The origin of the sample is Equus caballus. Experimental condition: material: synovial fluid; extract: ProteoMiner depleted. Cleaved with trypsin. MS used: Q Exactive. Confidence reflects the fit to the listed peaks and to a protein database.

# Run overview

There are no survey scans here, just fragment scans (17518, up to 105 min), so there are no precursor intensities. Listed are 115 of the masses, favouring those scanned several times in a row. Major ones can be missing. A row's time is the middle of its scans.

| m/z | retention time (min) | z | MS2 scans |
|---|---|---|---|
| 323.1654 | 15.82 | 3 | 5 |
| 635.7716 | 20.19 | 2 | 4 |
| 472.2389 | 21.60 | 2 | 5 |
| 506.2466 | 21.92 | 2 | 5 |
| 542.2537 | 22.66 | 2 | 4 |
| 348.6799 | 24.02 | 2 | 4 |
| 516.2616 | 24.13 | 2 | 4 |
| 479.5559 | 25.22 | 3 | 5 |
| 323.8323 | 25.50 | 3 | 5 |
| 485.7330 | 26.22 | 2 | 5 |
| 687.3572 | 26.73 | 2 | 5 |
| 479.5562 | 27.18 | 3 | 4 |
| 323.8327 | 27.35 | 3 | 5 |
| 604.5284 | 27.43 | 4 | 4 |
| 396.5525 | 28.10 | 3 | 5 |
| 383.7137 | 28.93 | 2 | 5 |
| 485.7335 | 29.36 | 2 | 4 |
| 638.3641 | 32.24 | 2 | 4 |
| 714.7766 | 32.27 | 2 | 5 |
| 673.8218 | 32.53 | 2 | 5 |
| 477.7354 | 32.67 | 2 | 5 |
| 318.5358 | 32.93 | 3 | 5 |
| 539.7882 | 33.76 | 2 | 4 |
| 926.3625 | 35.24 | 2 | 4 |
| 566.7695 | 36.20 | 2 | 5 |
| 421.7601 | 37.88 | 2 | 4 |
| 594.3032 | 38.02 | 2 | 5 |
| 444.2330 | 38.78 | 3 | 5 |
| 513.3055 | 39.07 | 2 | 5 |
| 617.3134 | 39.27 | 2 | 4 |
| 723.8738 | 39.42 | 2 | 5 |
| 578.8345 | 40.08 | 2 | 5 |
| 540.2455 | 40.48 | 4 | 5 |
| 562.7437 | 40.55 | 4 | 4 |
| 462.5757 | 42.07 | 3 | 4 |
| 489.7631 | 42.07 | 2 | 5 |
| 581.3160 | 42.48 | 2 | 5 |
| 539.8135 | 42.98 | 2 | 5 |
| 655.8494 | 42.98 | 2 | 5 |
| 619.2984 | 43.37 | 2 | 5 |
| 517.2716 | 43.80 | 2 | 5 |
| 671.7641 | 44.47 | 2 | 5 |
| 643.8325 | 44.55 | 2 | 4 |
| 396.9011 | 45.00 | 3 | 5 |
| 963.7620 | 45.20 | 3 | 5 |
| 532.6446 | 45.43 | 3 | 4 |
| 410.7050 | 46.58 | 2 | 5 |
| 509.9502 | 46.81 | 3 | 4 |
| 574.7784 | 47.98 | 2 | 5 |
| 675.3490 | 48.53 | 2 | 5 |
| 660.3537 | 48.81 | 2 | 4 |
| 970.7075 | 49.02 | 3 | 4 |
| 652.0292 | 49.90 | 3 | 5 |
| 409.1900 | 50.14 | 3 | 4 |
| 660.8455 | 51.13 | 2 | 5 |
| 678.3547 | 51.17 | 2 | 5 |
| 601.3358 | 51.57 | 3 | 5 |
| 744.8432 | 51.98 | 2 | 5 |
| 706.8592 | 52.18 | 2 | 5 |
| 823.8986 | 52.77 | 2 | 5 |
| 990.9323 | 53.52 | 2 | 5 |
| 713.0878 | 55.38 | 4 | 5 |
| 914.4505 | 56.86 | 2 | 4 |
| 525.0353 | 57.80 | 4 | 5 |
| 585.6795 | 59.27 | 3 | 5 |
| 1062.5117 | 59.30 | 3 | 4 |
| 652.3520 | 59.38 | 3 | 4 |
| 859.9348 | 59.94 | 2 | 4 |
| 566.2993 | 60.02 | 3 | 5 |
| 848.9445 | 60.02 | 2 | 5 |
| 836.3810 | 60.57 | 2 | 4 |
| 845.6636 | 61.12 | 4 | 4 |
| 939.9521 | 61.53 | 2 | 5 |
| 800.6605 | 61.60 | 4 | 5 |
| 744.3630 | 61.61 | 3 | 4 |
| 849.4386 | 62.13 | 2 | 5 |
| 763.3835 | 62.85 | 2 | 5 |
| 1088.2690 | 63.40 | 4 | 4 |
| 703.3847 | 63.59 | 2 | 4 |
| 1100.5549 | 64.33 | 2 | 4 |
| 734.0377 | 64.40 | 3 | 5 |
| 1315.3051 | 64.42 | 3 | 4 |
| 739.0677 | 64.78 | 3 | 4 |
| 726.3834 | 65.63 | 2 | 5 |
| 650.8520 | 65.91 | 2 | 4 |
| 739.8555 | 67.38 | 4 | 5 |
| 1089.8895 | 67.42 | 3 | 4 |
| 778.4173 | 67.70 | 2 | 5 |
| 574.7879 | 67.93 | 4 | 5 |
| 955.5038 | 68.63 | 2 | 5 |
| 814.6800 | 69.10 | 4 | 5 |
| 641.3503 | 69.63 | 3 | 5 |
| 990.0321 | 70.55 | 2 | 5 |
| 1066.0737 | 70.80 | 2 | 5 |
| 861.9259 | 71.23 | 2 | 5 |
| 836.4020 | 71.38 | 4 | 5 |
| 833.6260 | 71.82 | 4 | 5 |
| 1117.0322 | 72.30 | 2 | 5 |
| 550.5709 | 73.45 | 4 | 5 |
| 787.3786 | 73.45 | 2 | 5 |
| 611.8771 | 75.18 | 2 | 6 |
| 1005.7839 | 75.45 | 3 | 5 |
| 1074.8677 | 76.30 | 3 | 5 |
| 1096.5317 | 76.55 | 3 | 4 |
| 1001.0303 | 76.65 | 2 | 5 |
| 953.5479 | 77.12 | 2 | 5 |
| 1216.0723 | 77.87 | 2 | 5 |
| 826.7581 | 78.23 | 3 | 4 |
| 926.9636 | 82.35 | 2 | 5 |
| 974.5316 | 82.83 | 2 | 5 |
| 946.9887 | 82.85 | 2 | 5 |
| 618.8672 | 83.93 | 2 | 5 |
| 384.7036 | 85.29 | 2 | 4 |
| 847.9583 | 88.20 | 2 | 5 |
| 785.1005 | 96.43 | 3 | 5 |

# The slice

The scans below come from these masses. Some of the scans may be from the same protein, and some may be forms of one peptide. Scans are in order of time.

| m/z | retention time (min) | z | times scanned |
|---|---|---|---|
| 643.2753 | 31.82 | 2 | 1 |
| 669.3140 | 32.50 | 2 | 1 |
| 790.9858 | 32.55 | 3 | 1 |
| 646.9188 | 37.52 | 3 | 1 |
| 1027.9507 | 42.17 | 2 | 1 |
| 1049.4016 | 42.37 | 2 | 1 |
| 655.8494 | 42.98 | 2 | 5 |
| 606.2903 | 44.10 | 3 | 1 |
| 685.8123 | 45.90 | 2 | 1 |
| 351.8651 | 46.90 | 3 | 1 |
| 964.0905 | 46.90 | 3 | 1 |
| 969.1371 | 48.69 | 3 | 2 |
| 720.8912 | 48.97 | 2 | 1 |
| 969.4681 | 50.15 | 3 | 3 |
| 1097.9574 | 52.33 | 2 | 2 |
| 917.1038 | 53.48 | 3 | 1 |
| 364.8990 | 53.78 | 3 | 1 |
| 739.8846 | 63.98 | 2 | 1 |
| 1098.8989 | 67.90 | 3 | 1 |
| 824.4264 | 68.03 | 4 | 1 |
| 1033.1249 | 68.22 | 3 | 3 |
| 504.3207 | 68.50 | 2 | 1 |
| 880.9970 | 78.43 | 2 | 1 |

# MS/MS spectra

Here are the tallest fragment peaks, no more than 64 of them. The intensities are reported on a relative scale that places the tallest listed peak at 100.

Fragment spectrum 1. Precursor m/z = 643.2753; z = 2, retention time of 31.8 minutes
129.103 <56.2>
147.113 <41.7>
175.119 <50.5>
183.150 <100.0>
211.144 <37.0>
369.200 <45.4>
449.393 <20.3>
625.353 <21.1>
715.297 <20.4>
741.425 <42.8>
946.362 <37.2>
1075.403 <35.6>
Explained peaks: y(1) +R 175.119; y(3) +GH 369.200; y(6) +C[Carbamidomethyl]AD 715.297; y(8) +AC[Carbamidomethyl] 946.362; y(9) +E 1075.403; b(2) +PL 211.144; a(2) 183.150
Match: PLEAC[Carbamidomethyl]C[Carbamidomethyl]ADGHR (prob. 0.99)
Protein: Fibulin-1 (FBLN1, A0A3Q2GXX5)

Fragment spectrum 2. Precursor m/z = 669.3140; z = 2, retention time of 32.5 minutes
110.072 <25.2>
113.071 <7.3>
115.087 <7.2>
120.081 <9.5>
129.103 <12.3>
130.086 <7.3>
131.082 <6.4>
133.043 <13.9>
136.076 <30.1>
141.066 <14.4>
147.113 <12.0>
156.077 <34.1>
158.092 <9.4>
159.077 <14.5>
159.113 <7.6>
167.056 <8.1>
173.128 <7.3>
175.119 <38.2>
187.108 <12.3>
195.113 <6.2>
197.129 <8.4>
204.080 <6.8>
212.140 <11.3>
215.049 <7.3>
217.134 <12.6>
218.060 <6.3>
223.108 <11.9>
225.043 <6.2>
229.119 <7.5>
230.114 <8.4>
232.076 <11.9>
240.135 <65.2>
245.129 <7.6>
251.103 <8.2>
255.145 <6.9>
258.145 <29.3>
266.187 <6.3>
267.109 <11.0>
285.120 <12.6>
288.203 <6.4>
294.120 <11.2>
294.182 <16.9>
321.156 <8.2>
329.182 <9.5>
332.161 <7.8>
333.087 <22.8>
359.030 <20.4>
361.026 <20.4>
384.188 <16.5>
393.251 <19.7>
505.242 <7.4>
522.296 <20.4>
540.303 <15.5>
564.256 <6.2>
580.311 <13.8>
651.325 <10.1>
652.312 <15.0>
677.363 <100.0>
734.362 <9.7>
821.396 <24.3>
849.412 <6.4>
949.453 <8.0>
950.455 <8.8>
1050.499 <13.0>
Explained peaks: y(1) +H 156.077; y(2) +E 285.120; y(3) +V 384.188; y(5) +PV 580.311; y(6) +P 677.363; y(8) +GD 849.412; b(2) +GT 159.077; b(3) +V 258.145; b(4) +A 329.182; y(2)-H2O 267.109; b(2)-H2O 141.066; b(3)-H2O 240.135; a(2) 131.082; internal PPV 294.182; internal C[Carbamidomethyl]GD 333.087; internal PPVV 393.251; internal PPVVE 522.296; immonium H 110.072; immonium C(cam) 133.043
Match: GTVAC[Carbamidomethyl]GDPPVVEH (prob. 0.99)
Protein: Aggrecan core protein (ACAN, F7C3C6)

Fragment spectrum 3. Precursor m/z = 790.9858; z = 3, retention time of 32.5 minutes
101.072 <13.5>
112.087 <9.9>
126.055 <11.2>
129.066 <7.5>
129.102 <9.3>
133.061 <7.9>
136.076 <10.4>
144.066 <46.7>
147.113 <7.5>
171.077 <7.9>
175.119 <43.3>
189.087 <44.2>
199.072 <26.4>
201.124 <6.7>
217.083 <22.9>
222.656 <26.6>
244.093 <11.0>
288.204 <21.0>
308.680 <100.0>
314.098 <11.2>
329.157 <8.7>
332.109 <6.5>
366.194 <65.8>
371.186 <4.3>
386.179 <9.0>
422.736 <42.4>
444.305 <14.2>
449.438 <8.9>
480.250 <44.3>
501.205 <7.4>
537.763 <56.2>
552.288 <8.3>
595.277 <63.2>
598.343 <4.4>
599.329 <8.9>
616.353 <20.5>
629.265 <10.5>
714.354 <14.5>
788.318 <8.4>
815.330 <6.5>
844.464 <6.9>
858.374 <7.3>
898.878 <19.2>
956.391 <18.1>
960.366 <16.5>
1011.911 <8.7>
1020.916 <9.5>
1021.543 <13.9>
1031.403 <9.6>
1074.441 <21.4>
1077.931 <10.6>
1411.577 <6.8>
Explained peaks: y(1) +R 175.119; y(2) +I 288.204; y(3) +R 444.305; y(3) 2+ 222.656; y(5) +GD 616.353; y(5) 2+ 308.680; y(6) 2+ +D 366.194; y(7) +I 844.464; y(7) 2+ 422.736; y(8) 2+ +D 480.250; y(9) 2+ +D 537.763; y(10) 2+ +D 595.277; y(12) +AC[Trioxidation] 1411.577; y(16) 2+ 898.878; y(17) 2+ +D 956.391; y(19) 2+ +DQ 1077.931; b(2) +DT 217.083; b(3) +D 332.109; b(7) 788.318; b(9) +GD 960.366; b(10) +A 1031.403; y(5)-H2O 598.343; y(5)-NH3 599.329; y(6)-NH3 714.354; y(18)-NH3 2+ 1011.911; b(2)-H2O 199.072; b(3)-H2O 314.098; a(2) 189.087; internal DQ 244.093; internal DGR 329.157; internal DGRG 386.179; immonium Q 101.072; immonium R-NH3 112.087
Match: DTDQDGRGDAC[Trioxidation]DDDIDGDRIR (prob. 0.90)
Protein: Cartilage oligomeric matrix protein (COMP, F6U3D3)

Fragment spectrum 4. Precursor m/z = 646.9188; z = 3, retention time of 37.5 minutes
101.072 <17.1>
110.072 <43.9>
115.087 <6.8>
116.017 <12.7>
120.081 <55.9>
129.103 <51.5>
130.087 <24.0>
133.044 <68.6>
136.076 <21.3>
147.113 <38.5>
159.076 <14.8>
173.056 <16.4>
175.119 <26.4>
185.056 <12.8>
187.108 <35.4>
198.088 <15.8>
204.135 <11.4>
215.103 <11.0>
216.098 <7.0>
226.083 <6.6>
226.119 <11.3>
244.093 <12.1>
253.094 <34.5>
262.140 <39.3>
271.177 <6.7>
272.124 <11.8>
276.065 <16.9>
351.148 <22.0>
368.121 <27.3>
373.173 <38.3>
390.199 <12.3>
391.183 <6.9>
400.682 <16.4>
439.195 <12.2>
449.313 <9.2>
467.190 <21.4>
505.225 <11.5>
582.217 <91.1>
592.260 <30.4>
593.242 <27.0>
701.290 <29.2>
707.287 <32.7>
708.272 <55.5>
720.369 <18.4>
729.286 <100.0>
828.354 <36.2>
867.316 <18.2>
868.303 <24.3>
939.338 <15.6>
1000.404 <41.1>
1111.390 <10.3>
Explained peaks: y(1) +K 147.113; y(2) +D 262.140; y(3) +Q[Deamidated] 391.183; y(5) +SD 593.242; y(6) +D 708.272; y(7) +C[Carbamidomethyl] 868.303; y(8) +A 939.338; y(10) +GD 1111.390; b(2) +DV 215.103; b(4) +DH 467.190; b(5) +D 582.217; b(6) +F 729.286; b(7) +V 828.354; b(9) +GD 1000.404; y(1)-H2O 129.103; y(1)-NH3 130.087; y(3)-H2O 373.173; a(2) 187.108; a(4) 439.195; a(6) 701.290; internal GD 173.056; internal GDA 244.093; internal DH 253.094; internal VGD 272.124; internal C[Carbamidomethyl]D 276.065; internal DHD 368.121; immonium H 110.072; immonium F 120.081; immonium C(cam) 133.044
Match: DVDHDFVGDAC[Carbamidomethyl]DSDQ[Deamidated]DK (prob. 0.75)
Protein: Cartilage oligomeric matrix protein (COMP, F6U3D3), if the peptide is right

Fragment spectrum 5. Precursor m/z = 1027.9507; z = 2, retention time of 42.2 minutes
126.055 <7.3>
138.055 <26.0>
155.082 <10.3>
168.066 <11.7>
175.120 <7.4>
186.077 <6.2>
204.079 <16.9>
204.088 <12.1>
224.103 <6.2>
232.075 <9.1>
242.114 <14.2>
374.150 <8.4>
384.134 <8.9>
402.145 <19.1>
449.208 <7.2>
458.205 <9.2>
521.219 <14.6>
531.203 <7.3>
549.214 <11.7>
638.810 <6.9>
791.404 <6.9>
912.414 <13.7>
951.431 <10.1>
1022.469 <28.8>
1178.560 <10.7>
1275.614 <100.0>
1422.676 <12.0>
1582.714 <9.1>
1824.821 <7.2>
Explained peaks: y(1) +R 175.120; y(8) 791.404; y(9) +C[Carbamidomethyl] 951.431; y(10) +A 1022.469; y(12) +GV 1178.560; y(13) +P 1275.614; y(14) +F 1422.676; y(15) +C[Carbamidomethyl] 1582.714; y(18) 2+ +PGS 912.414; b(2) +C[Carbamidomethyl]A 232.075; a(2) 204.079; internal PG 155.082; internal PGS-H2O 224.103; internal PGS 242.114; internal PGSC[Carbamidomethyl] 402.145; internal PGSC[Carbamidomethyl]F 549.214
Match: C[Carbamidomethyl]APGSC[Carbamidomethyl]FPGVAC[Carbamidomethyl]TQTASGAR (prob. 0.90)
Protein: Cartilage oligomeric matrix protein (COMP, F6U3D3)

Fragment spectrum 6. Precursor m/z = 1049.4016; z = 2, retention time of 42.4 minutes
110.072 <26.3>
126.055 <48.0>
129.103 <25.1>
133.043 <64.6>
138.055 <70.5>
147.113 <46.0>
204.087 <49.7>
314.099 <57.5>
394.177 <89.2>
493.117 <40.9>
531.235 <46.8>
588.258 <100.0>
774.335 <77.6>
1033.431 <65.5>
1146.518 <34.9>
Explained peaks: y(1) +K 147.113; y(3) +C[Carbamidomethyl]S 394.177; y(4) +H 531.235; y(5) +G 588.258; y(6) +W 774.335; y(8) +C[Carbamidomethyl]V 1033.431; y(9) +L 1146.518; y(1)-H2O 129.103; b(3)-H2O 314.099; internal C[Carbamidomethyl]C[Carbamidomethyl]GD 493.117; immonium H 110.072; immonium C(cam) 133.043
Match: DSEC[Carbamidomethyl]C[Carbamidomethyl]GDQLC[Carbamidomethyl]VWGHC[Carbamidomethyl]SK (prob. 0.90)
Protein: Dickkopf-related protein 3 (DKK3, F6WE78)

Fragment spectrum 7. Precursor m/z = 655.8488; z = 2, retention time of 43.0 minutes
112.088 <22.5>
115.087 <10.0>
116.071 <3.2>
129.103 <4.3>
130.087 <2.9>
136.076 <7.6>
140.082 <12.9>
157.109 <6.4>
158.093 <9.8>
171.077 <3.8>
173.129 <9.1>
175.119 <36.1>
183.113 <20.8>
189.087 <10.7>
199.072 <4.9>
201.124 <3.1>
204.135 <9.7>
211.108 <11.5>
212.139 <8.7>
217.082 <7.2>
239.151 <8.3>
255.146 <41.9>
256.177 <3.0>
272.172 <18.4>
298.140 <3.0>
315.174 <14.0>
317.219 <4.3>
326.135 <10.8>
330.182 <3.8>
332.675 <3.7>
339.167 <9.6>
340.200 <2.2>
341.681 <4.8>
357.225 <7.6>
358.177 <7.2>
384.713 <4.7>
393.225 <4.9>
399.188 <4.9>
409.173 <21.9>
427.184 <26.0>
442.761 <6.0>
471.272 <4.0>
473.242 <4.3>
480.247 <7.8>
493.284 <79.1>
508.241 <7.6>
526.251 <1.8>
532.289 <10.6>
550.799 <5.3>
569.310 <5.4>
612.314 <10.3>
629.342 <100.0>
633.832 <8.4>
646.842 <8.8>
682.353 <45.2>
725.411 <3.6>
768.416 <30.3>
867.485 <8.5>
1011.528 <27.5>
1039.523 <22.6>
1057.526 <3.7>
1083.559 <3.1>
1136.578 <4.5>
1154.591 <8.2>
Explained peaks: y(1) +R 175.119; y(2) +P 272.172; y(4) +PY 532.289; y(5) +P 629.342; y(5) 2+ 315.174; y(6) 2+ +R 393.225; y(7) 2+ +V 442.761; y(8) 2+ +T 493.284; y(9) 2+ +D 550.799; b(2) +[Gln->pyro-Glu]-QV 211.108; b(3) +D 326.135; b(4) +T 427.184; b(5) +V 526.251; b(6) +R 682.353; b(6) 2+ 341.681; b(9) +PPY 1039.523; b(10) +P 1136.578; y(1)-H2O 157.109; y(1)-NH3 158.093; y(2)-NH3 255.146; y(5)-NH3 612.314; y(6)-NH3 768.416; y(6)-NH3 2+ 384.713; y(7)-NH3 867.485; y(9)-NH3 1083.559; b(4)-H2O 409.173; b(5)-H2O 508.241; b(6)-H2O 2+ 332.675; a(2) 183.113; a(3) 298.140; a(4) 399.188; a(9) 1011.528; parent-H2O 2+ 646.842; internal TV-CO 173.129; internal DT-CO 189.087; internal DT-H2O 199.072; internal TV 201.124; internal DT 217.082; internal VR 256.177; internal TVR 357.225; internal PPY 358.177; immonium R-NH3 112.088; immonium Y 136.076
Match: [Gln->pyro-Glu]-QVDTVRPPYPR (prob. 0.99)
Protein: Vitronectin (VTN, F6V881)

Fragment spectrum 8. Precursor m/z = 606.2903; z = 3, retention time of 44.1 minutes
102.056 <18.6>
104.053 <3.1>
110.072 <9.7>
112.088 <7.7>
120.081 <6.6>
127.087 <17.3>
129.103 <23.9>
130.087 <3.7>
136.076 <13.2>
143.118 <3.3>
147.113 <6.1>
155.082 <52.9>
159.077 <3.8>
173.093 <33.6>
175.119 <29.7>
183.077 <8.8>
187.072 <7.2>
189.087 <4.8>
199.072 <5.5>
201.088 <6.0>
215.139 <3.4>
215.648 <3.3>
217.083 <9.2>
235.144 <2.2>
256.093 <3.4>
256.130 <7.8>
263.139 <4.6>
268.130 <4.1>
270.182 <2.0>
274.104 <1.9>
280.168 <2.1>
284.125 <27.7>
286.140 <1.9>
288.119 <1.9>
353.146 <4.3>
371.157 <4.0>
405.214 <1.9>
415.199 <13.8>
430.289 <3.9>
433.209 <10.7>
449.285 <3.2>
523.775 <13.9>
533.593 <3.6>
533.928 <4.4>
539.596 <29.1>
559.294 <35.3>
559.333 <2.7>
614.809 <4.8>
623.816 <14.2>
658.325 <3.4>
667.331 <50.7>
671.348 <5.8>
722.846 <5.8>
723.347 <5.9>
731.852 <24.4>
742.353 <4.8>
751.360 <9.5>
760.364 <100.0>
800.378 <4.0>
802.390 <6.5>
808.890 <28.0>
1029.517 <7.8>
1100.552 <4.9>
Explained peaks: y(1) +R 175.119; y(3) +VR 430.289; y(3) 2+ 215.648; y(4) +E 559.333; y(4) 2+ 280.168; y(9) 2+ 523.775; y(10) 2+ +A 559.294; y(11) 2+ +E 623.816; y(12) 2+ +S 667.331; y(13) 2+ +E 731.852; y(14) 2+ +G 760.364; y(15) 2+ +P 808.890; y(15) 3+ 539.596; b(2) +EA 201.088; y(5)-NH3 671.348; y(6)-NH3 802.390; y(9)-NH3 1029.517; y(10)-NH3 1100.552; y(11)-H2O 2+ 614.809; y(12)-H2O 2+ 658.325; y(13)-H2O 2+ 722.846; y(14)-H2O 2+ 751.360; y(15)-NH3 2+ 800.378; b(2)-H2O 183.077; a(1) 102.056; a(2) 173.093; internal PG-CO 127.087; internal PG 155.082; internal GE-CO 159.077; internal GE 187.072; internal ES-CO 189.087; internal ES-H2O 199.072; internal ES 217.083; internal GES-H2O 256.093; internal GES 274.104; internal PGE 284.125; internal SEA 288.119; internal PGES 371.157; immonium M 104.053; immonium R-NH3 112.088; y(13)-H2O 2+ isotope 723.347
Match: EAPGESEAGGLMEEVRR (prob. 0.99)
Protein: Dickkopf-related protein 3 (DKK3, F6WE78)

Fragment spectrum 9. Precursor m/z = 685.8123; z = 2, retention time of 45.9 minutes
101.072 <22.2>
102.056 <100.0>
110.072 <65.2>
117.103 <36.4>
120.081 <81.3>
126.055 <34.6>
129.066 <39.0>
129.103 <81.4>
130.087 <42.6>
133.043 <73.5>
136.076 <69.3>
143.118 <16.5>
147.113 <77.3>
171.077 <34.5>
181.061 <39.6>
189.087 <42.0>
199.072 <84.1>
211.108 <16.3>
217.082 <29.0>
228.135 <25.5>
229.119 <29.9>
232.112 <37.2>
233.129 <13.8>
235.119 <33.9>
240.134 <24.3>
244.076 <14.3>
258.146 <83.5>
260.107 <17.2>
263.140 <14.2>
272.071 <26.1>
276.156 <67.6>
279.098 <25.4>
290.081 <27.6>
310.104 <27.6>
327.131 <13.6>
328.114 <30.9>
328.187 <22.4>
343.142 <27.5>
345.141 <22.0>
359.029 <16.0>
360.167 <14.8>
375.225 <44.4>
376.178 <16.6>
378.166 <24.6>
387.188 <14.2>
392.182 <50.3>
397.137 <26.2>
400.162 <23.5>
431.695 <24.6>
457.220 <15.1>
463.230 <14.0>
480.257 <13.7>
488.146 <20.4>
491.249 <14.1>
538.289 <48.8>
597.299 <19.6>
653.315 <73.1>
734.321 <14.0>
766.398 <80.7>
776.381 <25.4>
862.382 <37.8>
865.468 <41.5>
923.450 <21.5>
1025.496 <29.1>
Explained peaks: y(1) +K 147.113; y(2) +E 276.156; y(3) +V 375.225; y(4) +Y 538.289; y(5) +D 653.315; y(6) +I 766.398; y(7) +V 865.468; y(8) +C[Carbamidomethyl] 1025.496; b(2) +ES 217.082; y(1)-H2O 129.103; y(1)-NH3 130.087; y(2)-H2O 258.146; b(2)-H2O 199.072; b(3)-H2O 328.114; b(4)-H2O 488.146; a(1) 102.056; a(2) 189.087; internal ID 229.119; internal C[Carbamidomethyl]V-CO 232.112; internal C[Carbamidomethyl]V 260.107; internal YV 263.140; internal EC[Carbamidomethyl]-H2O 272.071; internal DY 279.098; internal EC[Carbamidomethyl] 290.081; internal VID 328.187; internal DYV 378.166; internal IDY 392.182; internal VIDY 491.249; immonium C(cam) 133.043; immonium Y 136.076
Match: ESEC[Carbamidomethyl]VIDYVEK (prob. 0.99)
Protein: 10-formyltetrahydrofolate dehydrogenase (ALDH1L1, H9H007)

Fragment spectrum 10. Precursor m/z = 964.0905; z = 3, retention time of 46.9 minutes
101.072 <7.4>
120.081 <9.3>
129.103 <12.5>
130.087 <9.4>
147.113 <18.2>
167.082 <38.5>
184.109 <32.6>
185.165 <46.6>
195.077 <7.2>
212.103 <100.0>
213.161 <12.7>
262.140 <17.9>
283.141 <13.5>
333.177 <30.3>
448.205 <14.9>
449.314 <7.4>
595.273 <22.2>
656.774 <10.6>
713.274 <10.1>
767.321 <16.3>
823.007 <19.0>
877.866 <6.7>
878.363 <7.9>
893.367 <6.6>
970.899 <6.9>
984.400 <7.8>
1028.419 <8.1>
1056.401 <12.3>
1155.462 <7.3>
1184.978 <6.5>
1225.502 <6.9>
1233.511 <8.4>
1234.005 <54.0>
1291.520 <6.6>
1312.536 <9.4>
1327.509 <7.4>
Explained peaks: y(1) +K 147.113; y(2) +D 262.140; y(3) +A 333.177; y(4) +D 448.205; y(5) +F 595.273; y(7) +GD 767.321; y(9) +C[Carbamidomethyl]Q[Deamidated] 1056.401; y(10) +V 1155.462; y(12) +GD 1327.509; y(16) 2+ 877.866; y(18) 2+ +AD 970.899; y(19) 2+ +D 1028.419; y(23) 2+ 1234.005; y(25) 3+ +PN 893.367; b(2) +LV 213.161; y(1)-H2O 129.103; y(1)-NH3 130.087; y(8)-H2O 878.363; y(23)-NH3 2+ 1225.502; a(2) 185.165; internal PN-CO 184.109; internal PN 212.103; internal PGQ 283.141; immonium Q 101.072; immonium F 120.081
Match: LVPNPGQEDADRDGVGDVC[Carbamidomethyl]Q[Deamidated]GDFDADK (prob. 0.99)
Protein: Cartilage oligomeric matrix protein (COMP, F6U3D3)

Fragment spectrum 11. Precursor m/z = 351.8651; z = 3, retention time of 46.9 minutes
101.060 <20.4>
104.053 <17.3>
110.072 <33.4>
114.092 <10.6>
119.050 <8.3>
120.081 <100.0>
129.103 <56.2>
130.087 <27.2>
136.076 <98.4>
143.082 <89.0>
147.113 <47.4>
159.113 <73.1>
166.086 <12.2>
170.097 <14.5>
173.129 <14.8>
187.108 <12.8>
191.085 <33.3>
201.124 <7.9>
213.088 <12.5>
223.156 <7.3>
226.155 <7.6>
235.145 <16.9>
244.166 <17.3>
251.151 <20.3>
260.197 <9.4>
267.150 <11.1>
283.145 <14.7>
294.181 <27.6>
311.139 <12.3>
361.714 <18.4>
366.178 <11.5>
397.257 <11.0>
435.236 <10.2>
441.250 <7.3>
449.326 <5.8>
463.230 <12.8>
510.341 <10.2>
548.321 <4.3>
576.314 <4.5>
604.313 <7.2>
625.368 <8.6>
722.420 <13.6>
Explained peaks: y(1) +K 147.113; y(2) +L 260.197; y(3) +H 397.257; y(4) +I 510.341; y(5) +D 625.368; y(6) +P 722.420; y(6) 2+ 361.714; b(2) +IS 201.124; y(1)-H2O 129.103; y(1)-NH3 130.087; a(2) 173.129; internal DIH 366.178; internal PDIH 463.230; internal PDIHL 576.314; immonium M 104.053; immonium H 110.072
Match: ISMPDIHLK (prob. 0.99)
Protein: AHNAK nucleoprotein (AHNAK, A0A3Q2HJF2)

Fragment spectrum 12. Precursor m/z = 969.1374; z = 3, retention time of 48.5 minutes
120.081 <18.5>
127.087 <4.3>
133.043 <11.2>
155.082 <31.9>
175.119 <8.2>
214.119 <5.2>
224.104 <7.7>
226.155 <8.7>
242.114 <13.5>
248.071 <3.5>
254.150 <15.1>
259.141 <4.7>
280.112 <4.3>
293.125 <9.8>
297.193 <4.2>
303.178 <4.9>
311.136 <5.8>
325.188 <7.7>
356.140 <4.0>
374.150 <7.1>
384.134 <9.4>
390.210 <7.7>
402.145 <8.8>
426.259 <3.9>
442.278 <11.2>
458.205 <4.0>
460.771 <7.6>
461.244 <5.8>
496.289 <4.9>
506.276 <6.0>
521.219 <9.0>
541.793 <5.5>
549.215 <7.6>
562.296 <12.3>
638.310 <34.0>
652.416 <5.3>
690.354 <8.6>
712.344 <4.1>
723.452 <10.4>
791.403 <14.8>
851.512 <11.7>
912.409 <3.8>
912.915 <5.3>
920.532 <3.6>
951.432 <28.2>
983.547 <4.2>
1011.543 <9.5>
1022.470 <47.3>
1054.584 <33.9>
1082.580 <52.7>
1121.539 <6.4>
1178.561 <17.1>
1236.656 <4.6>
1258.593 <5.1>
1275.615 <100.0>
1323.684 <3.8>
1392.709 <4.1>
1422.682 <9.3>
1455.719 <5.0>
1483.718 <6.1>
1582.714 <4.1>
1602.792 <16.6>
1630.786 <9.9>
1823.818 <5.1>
Compared with scan 5, the neutral mass is about 850.50 Da heavier. Shared peaks include scan 5's y(8), y(9), y(10), y(12), y(13), y(14), y(15) and y(18) 2+. Moved by the same mass: scan 5's b(2) to 1082.580 (b(10) here).
Explained peaks: y(1) +R 175.119; y(3) +GA 303.178; y(4) +S 390.210; y(5) +A 461.244; y(6) +T 562.296; y(7) +Q 690.354; y(8) +T 791.403; y(9) +C[Carbamidomethyl] 951.432; y(10) +A 1022.470; y(11) +V 1121.539; y(12) +G 1178.561; y(13) +P 1275.615; y(13) 2+ 638.310; y(14) +F 1422.682; y(15) +C[Carbamidomethyl] 1582.714; y(18) +PGS 1823.818; y(18) 2+ 912.409; b(4) 442.278; b(6) +PL 652.416; b(7) +A 723.452; b(8) +Q 851.512; b(8) 2+ 426.259; b(9) +C[Carbamidomethyl] 1011.543; b(9) 2+ 506.276; b(10) +A 1082.580; b(10) 2+ 541.793; b(12) +PG 1236.656; b(13) +S 1323.684; b(14) +C[Carbamidomethyl] 1483.718; b(15) +F 1630.786; b(24) 2+ 1258.593; a(9) 983.547; a(10) 1054.584; a(14) 1455.719; a(15) 1602.792; internal PG-CO 127.087; internal PG 155.082; internal PGS-H2O 224.104; internal PGS 242.114; internal SC[Carbamidomethyl] 248.071; internal PGV 254.150; internal PGVA 325.188; internal PGSC[Carbamidomethyl] 402.145; internal PGSC[Carbamidomethyl]F 549.215; immonium F 120.081; immonium C(cam) 133.043; y(18) 2+ isotope 912.915
Match: VSVRPLAQC[Carbamidomethyl]APGSC[Carbamidomethyl]FPGVAC[Carbamidomethyl]TQTASGAR (prob. 0.99)
Protein: Cartilage oligomeric matrix protein (COMP, F6U3D3)

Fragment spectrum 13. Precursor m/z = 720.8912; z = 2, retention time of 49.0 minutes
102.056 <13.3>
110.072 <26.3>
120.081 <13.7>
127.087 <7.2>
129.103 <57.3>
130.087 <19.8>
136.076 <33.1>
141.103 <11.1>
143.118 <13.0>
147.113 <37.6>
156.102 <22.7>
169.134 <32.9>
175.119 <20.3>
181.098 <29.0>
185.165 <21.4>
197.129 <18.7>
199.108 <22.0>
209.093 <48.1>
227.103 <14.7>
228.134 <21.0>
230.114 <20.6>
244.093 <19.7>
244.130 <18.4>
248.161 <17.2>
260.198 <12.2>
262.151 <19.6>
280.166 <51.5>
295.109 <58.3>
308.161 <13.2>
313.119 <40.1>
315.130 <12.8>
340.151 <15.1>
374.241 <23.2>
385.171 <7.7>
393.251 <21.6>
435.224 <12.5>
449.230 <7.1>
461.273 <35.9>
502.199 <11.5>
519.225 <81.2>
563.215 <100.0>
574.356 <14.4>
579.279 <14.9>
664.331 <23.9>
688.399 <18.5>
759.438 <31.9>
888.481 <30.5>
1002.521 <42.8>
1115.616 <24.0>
Explained peaks: y(1) +K 147.113; y(2) +L 260.198; y(3) +N 374.241; y(4) +S 461.273; y(5) +L 574.356; y(6) +N 688.399; y(7) +A 759.438; y(8) +E 888.481; y(9) +N 1002.521; y(10) +L 1115.616; b(2) +EP 227.103; y(1)-H2O 129.103; y(1)-NH3 130.087; b(2)-H2O 209.093; b(3)-H2O 308.161; b(6)-H2O 664.331; a(1) 102.056; a(2) 199.108; internal NEA 315.130
Match: EPVLNEANLSNLK (prob. 0.99)
Protein: Proteasome activator complex subunit 1 (PSME1, A0A9L0SQJ4)

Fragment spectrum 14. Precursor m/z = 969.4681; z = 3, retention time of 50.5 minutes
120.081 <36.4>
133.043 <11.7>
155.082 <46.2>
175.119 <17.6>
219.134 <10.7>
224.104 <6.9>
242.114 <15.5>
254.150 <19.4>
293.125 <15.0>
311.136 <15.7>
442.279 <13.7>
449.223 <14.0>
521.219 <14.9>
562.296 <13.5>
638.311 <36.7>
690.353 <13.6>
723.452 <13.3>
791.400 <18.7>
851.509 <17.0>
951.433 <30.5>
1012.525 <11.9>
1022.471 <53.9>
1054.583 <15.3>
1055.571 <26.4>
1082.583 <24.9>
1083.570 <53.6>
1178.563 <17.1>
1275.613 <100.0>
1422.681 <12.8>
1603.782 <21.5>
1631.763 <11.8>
Relative to scan 12, this peptide measures about 0.99 Da heavier. Recurring here: scan 12's y(7), y(8), y(9), y(10), y(12), y(13), y(13) 2+ and y(14). Moved by the same mass: scan 12's b(9) to 1012.525, b(10) to 1083.570, b(15) to 1631.763.
Explained peaks: y(1) +R 175.119; y(6) 562.296; y(7) +Q 690.353; y(8) +T 791.400; y(9) +C[Carbamidomethyl] 951.433; y(10) +A 1022.471; y(12) +GV 1178.563; y(13) +P 1275.613; y(13) 2+ 638.311; y(14) +F 1422.681; b(4) 442.279; b(7) +PLA 723.452; b(9) +Q[Deamidated]C[Carbamidomethyl] 1012.525; b(10) +A 1083.570; b(15) 1631.763; a(10) 1055.571; a(15) 1603.782; internal PG 155.082; internal PGS-H2O 224.104; internal PGS 242.114; internal PGV 254.150; immonium F 120.081; immonium C(cam) 133.043
Match: VSVRPLAQ[Deamidated]C[Carbamidomethyl]APGSC[Carbamidomethyl]FPGVAC[Carbamidomethyl]TQTASGAR (prob. 0.75) / VSVRPLAQC[Carbamidomethyl]APGSC[Carbamidomethyl]FPGVAC[Carbamidomethyl]TQTASGAR selected as M+1 (prob. 0.10)
Either deamidation, or the instrument picked a heavier isotope.
Protein: Cartilage oligomeric matrix protein (COMP, F6U3D3)

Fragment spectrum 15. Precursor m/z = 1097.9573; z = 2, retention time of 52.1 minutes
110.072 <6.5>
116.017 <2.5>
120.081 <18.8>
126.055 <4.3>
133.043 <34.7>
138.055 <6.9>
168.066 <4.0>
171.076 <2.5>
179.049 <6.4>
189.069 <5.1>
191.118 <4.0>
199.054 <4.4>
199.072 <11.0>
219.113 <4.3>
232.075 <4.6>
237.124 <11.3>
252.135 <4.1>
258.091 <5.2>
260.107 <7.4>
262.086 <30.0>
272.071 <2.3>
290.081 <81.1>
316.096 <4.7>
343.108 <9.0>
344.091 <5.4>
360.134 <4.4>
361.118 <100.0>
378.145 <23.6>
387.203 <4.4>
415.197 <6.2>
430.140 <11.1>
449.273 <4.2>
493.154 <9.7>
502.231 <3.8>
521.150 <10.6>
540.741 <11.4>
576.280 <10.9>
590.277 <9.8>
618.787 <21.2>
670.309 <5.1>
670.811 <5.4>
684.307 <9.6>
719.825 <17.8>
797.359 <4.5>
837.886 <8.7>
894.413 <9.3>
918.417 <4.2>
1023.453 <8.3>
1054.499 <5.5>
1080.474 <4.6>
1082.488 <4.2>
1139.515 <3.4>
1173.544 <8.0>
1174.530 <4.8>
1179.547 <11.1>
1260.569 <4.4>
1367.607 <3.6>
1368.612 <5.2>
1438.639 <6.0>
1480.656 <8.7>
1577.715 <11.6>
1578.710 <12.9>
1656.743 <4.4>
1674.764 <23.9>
Explained peaks: y(2) +FA 237.124; y(9) 918.417; y(12) +GPT 1173.544; y(13) +S 1260.569; y(15) +GY 1480.656; y(16) +P 1577.715; y(17) +P 1674.764; y(17) 2+ 837.886; b(2) +C[Carbamidomethyl]E 290.081; b(3) +A 361.118; b(4) +C[Carbamidomethyl] 521.150; y(2)-H2O 219.113; y(17)-H2O 1656.743; b(2)-H2O 272.071; b(3)-H2O 343.108; a(1) 133.043; a(2) 262.086; a(4) 493.154; internal GM 189.069; internal AC[Carbamidomethyl] 232.075; internal PPG 252.135; internal C[Carbamidomethyl]P 258.091; internal GMA 260.107; internal PPGY 415.197; internal PPGYS 502.231; immonium H 110.072; immonium F 120.081; y(16) isotope 1578.710
Match: C[Carbamidomethyl]EAC[Carbamidomethyl]PPGYSGPTHEGVGMAFA (prob. 0.90)
Protein: Cartilage oligomeric matrix protein (COMP, F6U3D3)

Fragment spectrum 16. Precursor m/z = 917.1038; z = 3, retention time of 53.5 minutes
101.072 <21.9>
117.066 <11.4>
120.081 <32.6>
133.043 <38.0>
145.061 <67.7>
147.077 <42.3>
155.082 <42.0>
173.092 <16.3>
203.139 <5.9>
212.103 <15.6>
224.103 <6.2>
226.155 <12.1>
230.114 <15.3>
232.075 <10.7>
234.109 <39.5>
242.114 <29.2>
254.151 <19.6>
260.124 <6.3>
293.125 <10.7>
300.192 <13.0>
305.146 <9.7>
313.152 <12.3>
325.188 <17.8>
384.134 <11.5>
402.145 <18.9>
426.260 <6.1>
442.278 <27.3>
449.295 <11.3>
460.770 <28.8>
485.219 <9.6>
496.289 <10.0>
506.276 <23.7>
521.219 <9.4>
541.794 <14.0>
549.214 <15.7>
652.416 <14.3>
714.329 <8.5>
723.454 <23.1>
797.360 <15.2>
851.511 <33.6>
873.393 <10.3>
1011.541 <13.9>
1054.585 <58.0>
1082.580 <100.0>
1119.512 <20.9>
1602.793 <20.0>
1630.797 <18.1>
Relative to scan 12, the neutral mass is about 156.10 Da lighter. The peaks in common include scan 12's b(7), b(8), b(8) 2+, b(9), b(9) 2+, b(10), b(10) 2+ and b(15). Shifted by that mass: scan 12's y(3) to 147.077 (y(2) here), y(4) to 234.109 (y(3) here), y(5) to 305.146 (y(4) here), y(13) to 1119.512 (y(12) here).
Explained peaks: y(2) +GA 147.077; y(3) +S 234.109; y(4) +A 305.146; y(12) 1119.512; b(4) 442.278; b(6) +PL 652.416; b(7) +A 723.454; b(8) +Q 851.511; b(8) 2+ 426.260; b(9) +C[Carbamidomethyl] 1011.541; b(9) 2+ 506.276; b(10) +A 1082.580; b(10) 2+ 541.794; b(15) 1630.797; a(10) 1054.585; a(15) 1602.793; internal GS-CO 117.066; internal GS 145.061; internal PG 155.082; internal TA 173.092; internal TQ-H2O 212.103; internal PGS-H2O 224.103; internal TQ 230.114; internal C[Carbamidomethyl]A 232.075; internal PGS 242.114; internal PGV 254.151; internal TAS 260.124; internal APGS 313.152; internal PGVA 325.188; internal PGSC[Carbamidomethyl] 402.145; internal PGVAC[Carbamidomethyl] 485.219; internal PGSC[Carbamidomethyl]F 549.214; immonium Q 101.072; immonium F 120.081; immonium C(cam) 133.043
Match: VSVRPLAQC[Carbamidomethyl]APGSC[Carbamidomethyl]FPGVAC[Carbamidomethyl]TQTASGA (prob. 0.90)
Protein: Cartilage oligomeric matrix protein (COMP, F6U3D3)

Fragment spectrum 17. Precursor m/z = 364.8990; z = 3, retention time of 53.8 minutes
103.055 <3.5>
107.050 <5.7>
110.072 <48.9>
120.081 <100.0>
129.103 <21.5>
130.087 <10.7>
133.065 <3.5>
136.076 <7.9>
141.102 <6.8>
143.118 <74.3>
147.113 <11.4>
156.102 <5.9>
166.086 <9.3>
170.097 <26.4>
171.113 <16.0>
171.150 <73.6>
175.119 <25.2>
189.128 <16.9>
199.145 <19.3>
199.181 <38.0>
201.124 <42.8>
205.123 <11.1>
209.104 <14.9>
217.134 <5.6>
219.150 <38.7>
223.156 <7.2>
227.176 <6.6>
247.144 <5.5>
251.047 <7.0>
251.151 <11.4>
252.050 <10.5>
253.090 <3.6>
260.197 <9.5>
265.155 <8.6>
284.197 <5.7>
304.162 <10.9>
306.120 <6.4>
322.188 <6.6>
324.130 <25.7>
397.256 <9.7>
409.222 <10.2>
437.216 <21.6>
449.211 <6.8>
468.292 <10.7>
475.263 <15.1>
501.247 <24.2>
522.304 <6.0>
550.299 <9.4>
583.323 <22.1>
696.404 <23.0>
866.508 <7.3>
Explained peaks: y(1) +K 147.113; y(2) +L 260.197; y(3) +H 397.256; y(4) +A 468.292; y(5) +D 583.323; y(6) +L 696.404; y(8) +GL 866.508; b(2) +IL 227.176; b(3) +G 284.197; y(1)-H2O 129.103; y(1)-NH3 130.087; a(2) 199.181; internal AHL 322.188; internal DAH 324.130; internal LDAH 437.216; immonium H 110.072
Match: ILGLLDAHLK (prob. 0.99)
Protein: Elongation factor 1-gamma (EEF1G, A2Q127)

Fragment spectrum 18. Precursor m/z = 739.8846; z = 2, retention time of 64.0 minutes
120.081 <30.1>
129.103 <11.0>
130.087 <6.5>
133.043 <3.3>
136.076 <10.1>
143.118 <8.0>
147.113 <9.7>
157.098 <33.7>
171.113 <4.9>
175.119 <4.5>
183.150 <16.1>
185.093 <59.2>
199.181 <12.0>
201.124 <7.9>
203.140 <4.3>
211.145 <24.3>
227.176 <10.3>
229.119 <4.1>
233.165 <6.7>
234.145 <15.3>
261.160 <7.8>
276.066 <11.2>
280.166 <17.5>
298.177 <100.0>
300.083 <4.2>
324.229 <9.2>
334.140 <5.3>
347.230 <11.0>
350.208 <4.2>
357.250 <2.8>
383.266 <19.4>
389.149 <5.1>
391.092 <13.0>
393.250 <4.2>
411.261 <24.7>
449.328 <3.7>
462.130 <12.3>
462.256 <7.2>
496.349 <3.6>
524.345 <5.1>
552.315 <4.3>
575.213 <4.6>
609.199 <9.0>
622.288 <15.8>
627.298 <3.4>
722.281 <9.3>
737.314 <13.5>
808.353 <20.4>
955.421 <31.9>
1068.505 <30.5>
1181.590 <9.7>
Explained peaks: y(1) +K 147.113; y(2) +S 234.145; y(3) +L 347.230; y(4) +D 462.256; y(5) +C[Carbamidomethyl] 622.288; y(6) +D 737.314; y(7) +A 808.353; y(8) +F 955.421; y(9) +I 1068.505; y(10) +I 1181.590; b(2) +SP 185.093; b(3) +L 298.177; b(4) +I 411.261; b(5) +I 524.345; y(1)-H2O 129.103; y(1)-NH3 130.087; b(3)-H2O 280.166; b(4)-H2O 393.250; a(2) 157.098; a(4) 383.266; a(5) 496.349; internal PL-CO 183.150; internal LI-CO 199.181; internal LS 201.124; internal PL 211.145; internal LI 227.176; internal DL 229.119; internal IF-CO 233.165; internal IF 261.160; internal DC[Carbamidomethyl] 276.066; internal PLI 324.229; internal FAD 334.140; internal C[Carbamidomethyl]DL 389.149; internal DC[Carbamidomethyl]D 391.092; internal ADC[Carbamidomethyl]D 462.130; immonium F 120.081; immonium C(cam) 133.043
Match: SPLIIFADC[Carbamidomethyl]DLSK (prob. 0.99)
Protein: 10-formyltetrahydrofolate dehydrogenase (ALDH1L1, H9H007)

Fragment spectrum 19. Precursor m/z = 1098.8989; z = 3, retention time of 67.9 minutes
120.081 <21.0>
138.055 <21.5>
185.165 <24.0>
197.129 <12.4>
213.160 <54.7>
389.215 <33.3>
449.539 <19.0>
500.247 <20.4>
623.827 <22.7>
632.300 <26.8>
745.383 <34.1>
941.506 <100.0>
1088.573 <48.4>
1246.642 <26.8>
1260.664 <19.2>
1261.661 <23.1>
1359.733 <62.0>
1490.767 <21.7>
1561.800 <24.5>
Explained peaks: y(3) +NQK 389.215; y(5) +DQ 632.300; y(6) +L 745.383; y(8) +PV 941.506; y(9) +F 1088.573; y(11) +TA 1260.664; b(2) +IV 213.160; b(11) 1246.642; b(11) 2+ 623.827; b(12) +I 1359.733; b(13) +M 1490.767; b(14) +A 1561.800; y(4)-NH3 500.247; a(2) 185.165; internal PV 197.129; immonium F 120.081; y(11) isotope 1261.661
Match: IVIFTQGRDDTIMATGSEVTAFPVLDQNQK (prob. 0.90)
Protein: Adenosine kinase (A0A9R1SKR4)

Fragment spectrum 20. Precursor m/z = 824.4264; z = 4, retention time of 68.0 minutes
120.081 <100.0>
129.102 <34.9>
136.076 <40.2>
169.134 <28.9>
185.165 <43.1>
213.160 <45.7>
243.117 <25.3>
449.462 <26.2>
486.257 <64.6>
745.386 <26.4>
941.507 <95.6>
Same neutral mass as scan 19, in a different charge state and at about the same time. Recurring here: scan 19's b(2), y(6) and y(8).
Explained peaks: y(6) 745.386; y(8) +PV 941.507; b(2) +IV 213.160; y(1)-H2O 129.102; a(2) 185.165; immonium F 120.081
Match: IVIFTQGRDDTIMATGSEVTAFPVLDQNQK (prob. 0.60)
Protein: Adenosine kinase (A0A9R1SKR4), if the peptide is right

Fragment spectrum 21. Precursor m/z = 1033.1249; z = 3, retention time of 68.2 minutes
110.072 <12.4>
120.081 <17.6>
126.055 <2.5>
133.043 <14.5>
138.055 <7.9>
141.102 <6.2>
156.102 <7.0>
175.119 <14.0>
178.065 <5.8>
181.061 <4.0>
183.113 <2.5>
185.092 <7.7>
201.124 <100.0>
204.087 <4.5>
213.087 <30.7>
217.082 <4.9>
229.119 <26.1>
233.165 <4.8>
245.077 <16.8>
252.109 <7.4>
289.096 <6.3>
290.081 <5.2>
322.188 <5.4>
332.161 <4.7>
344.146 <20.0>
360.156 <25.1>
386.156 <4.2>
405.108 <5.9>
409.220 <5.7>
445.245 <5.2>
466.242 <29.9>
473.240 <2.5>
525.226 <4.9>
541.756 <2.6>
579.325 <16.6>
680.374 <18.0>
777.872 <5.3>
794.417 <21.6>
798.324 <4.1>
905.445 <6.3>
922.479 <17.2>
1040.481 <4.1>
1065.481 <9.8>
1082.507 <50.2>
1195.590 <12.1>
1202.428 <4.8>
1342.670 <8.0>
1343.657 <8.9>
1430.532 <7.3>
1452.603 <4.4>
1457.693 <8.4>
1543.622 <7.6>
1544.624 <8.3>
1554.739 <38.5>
Explained peaks: y(1) +R 175.119; y(2) +F 322.188; y(3) +S 409.220; y(4) +G 466.242; y(5) +L 579.325; y(6) +T 680.374; y(7) +N 794.417; y(8) +Q 922.479; y(9) +C[Carbamidomethyl] 1082.507; y(9) 2+ 541.756; y(10) +I 1195.590; y(11) +F 1342.670; y(12) +D 1457.693; y(13) +P 1554.739; y(13) 2+ 777.872; b(2) +DI 229.119; b(3) +D 344.146; b(12) 1430.532; b(13) +L 1543.622; y(8)-NH3 905.445; y(9)-NH3 1065.481; a(2) 201.124; internal PD-CO 185.092; internal PD 213.087; internal ES 217.082; internal DE 245.077; internal HN 252.109; internal C[Carbamidomethyl]Q 289.096; internal EC[Carbamidomethyl] 290.081; internal PDF 360.156; internal DEC[Carbamidomethyl] 405.108; internal LPDF 473.240; internal IHNC[Carbamidomethyl] 525.226; immonium H 110.072; immonium F 120.081; immonium C(cam) 133.043; b(13) isotope 1544.624
Match: DIDEC[Carbamidomethyl]ESGIHNC[Carbamidomethyl]LPDFIC[Carbamidomethyl]QNTLGSFR (prob. 0.99)
Protein: Fibulin-1 (FBLN1, A0A3Q2GXX5)

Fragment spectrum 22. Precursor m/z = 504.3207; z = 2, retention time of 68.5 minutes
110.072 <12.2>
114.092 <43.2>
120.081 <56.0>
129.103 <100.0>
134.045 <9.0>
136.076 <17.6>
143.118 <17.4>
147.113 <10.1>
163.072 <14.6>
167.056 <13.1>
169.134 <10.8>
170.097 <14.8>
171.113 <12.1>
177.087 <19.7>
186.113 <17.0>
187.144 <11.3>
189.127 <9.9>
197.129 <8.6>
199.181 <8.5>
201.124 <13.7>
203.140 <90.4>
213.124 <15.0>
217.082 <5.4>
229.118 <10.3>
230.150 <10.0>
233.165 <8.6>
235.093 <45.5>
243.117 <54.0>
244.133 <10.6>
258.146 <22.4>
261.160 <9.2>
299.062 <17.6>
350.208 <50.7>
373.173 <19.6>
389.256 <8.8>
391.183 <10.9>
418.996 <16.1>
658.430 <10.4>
Explained peaks: no assignments
Match: no reliable match

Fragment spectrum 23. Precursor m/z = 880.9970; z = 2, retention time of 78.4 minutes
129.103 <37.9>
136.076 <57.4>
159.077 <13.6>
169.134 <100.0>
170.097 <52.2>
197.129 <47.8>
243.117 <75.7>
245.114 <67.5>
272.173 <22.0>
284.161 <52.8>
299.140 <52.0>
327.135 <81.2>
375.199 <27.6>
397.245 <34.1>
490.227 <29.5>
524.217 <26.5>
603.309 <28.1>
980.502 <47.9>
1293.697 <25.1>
Explained peaks: y(3) +NNK 375.199; y(4) +D 490.227; y(5) +L 603.309; y(8) +TLY 980.502; y(11) +SLL 1293.697; b(2) +TG 159.077; y(1)-H2O 129.103; internal PVS 284.161; internal LPVS 397.245; immonium Y 136.076
Match: TGLPVSLLTLYLDNNK (prob. 0.90)
Protein: Lumican (LUM, A0A9L0T021)

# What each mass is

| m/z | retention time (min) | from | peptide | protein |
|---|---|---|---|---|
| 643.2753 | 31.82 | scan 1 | PLEAC[Carbamidomethyl]C[Carbamidomethyl]ADGHR | FBLN1 |
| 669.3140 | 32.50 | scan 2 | GTVAC[Carbamidomethyl]GDPPVVEH | ACAN |
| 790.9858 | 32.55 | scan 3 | DTDQDGRGDAC[Trioxidation]DDDIDGDRIR | COMP |
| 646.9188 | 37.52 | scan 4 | DVDHDFVGDAC[Carbamidomethyl]DSDQ[Deamidated]DK (uncertain) | COMP, if the peptide is right |
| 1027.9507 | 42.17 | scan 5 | C[Carbamidomethyl]APGSC[Carbamidomethyl]FPGVAC[Carbamidomethyl]TQTASGAR | COMP |
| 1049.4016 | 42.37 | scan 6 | DSEC[Carbamidomethyl]C[Carbamidomethyl]GDQLC[Carbamidomethyl]VWGHC[Carbamidomethyl]SK | DKK3 |
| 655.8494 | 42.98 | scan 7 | [Gln->pyro-Glu]-QVDTVRPPYPR | VTN |
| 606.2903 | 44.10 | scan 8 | EAPGESEAGGLMEEVRR | DKK3 |
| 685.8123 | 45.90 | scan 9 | ESEC[Carbamidomethyl]VIDYVEK | ALDH1L1 |
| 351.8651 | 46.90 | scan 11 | ISMPDIHLK | AHNAK |
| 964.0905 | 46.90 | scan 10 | LVPNPGQEDADRDGVGDVC[Carbamidomethyl]Q[Deamidated]GDFDADK | COMP |
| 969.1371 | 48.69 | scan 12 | VSVRPLAQC[Carbamidomethyl]APGSC[Carbamidomethyl]FPGVAC[Carbamidomethyl]TQTASGAR | COMP |
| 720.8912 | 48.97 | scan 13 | EPVLNEANLSNLK | PSME1 |
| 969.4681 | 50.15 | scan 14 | VSVRPLAQ[Deamidated]C[Carbamidomethyl]APGSC[Carbamidomethyl]FPGVAC[Carbamidomethyl]TQTASGAR (uncertain) | COMP |
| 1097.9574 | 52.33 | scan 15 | C[Carbamidomethyl]EAC[Carbamidomethyl]PPGYSGPTHEGVGMAFA | COMP |
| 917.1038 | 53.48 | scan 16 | VSVRPLAQC[Carbamidomethyl]APGSC[Carbamidomethyl]FPGVAC[Carbamidomethyl]TQTASGA | COMP |
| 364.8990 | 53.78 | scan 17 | ILGLLDAHLK | EEF1G |
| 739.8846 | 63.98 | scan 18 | SPLIIFADC[Carbamidomethyl]DLSK | ALDH1L1 |
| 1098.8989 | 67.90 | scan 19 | IVIFTQGRDDTIMATGSEVTAFPVLDQNQK | Adenosine kinase (A0A9R1SKR4) |
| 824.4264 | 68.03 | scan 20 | IVIFTQGRDDTIMATGSEVTAFPVLDQNQK (uncertain) | Adenosine kinase (A0A9R1SKR4), if the peptide is right |
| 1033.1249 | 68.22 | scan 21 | DIDEC[Carbamidomethyl]ESGIHNC[Carbamidomethyl]LPDFIC[Carbamidomethyl]QNTLGSFR | FBLN1 |
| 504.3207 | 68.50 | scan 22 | no label | - |
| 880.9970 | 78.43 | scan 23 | TGLPVSLLTLYLDNNK | LUM |

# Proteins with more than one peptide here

- Scans 1 and 21: 2 peptides of Fibulin-1 (FBLN1, A0A3Q2GXX5). These scans cover residues 31-41 and 264-289 of its 705 residues.
- Scans 3, 5, 10, 12, 14, 15 and 16: 6 peptides of Cartilage oligomeric matrix protein (COMP, F6U3D3). These scans cover residues 87-114, 155-175, 365-385 and 490-516 of its 761 residues. Scan 4 may belong here too.
- Scans 6 and 8: 2 peptides of Dickkopf-related protein 3 (DKK3, F6WE78). These scans cover residues 299-315 and 421-437 of its 467 residues.
- Scans 9 and 18: 2 peptides of 10-formyltetrahydrofolate dehydrogenase (ALDH1L1, H9H007). These scans cover residues 413-423 and 690-702 of its 914 residues.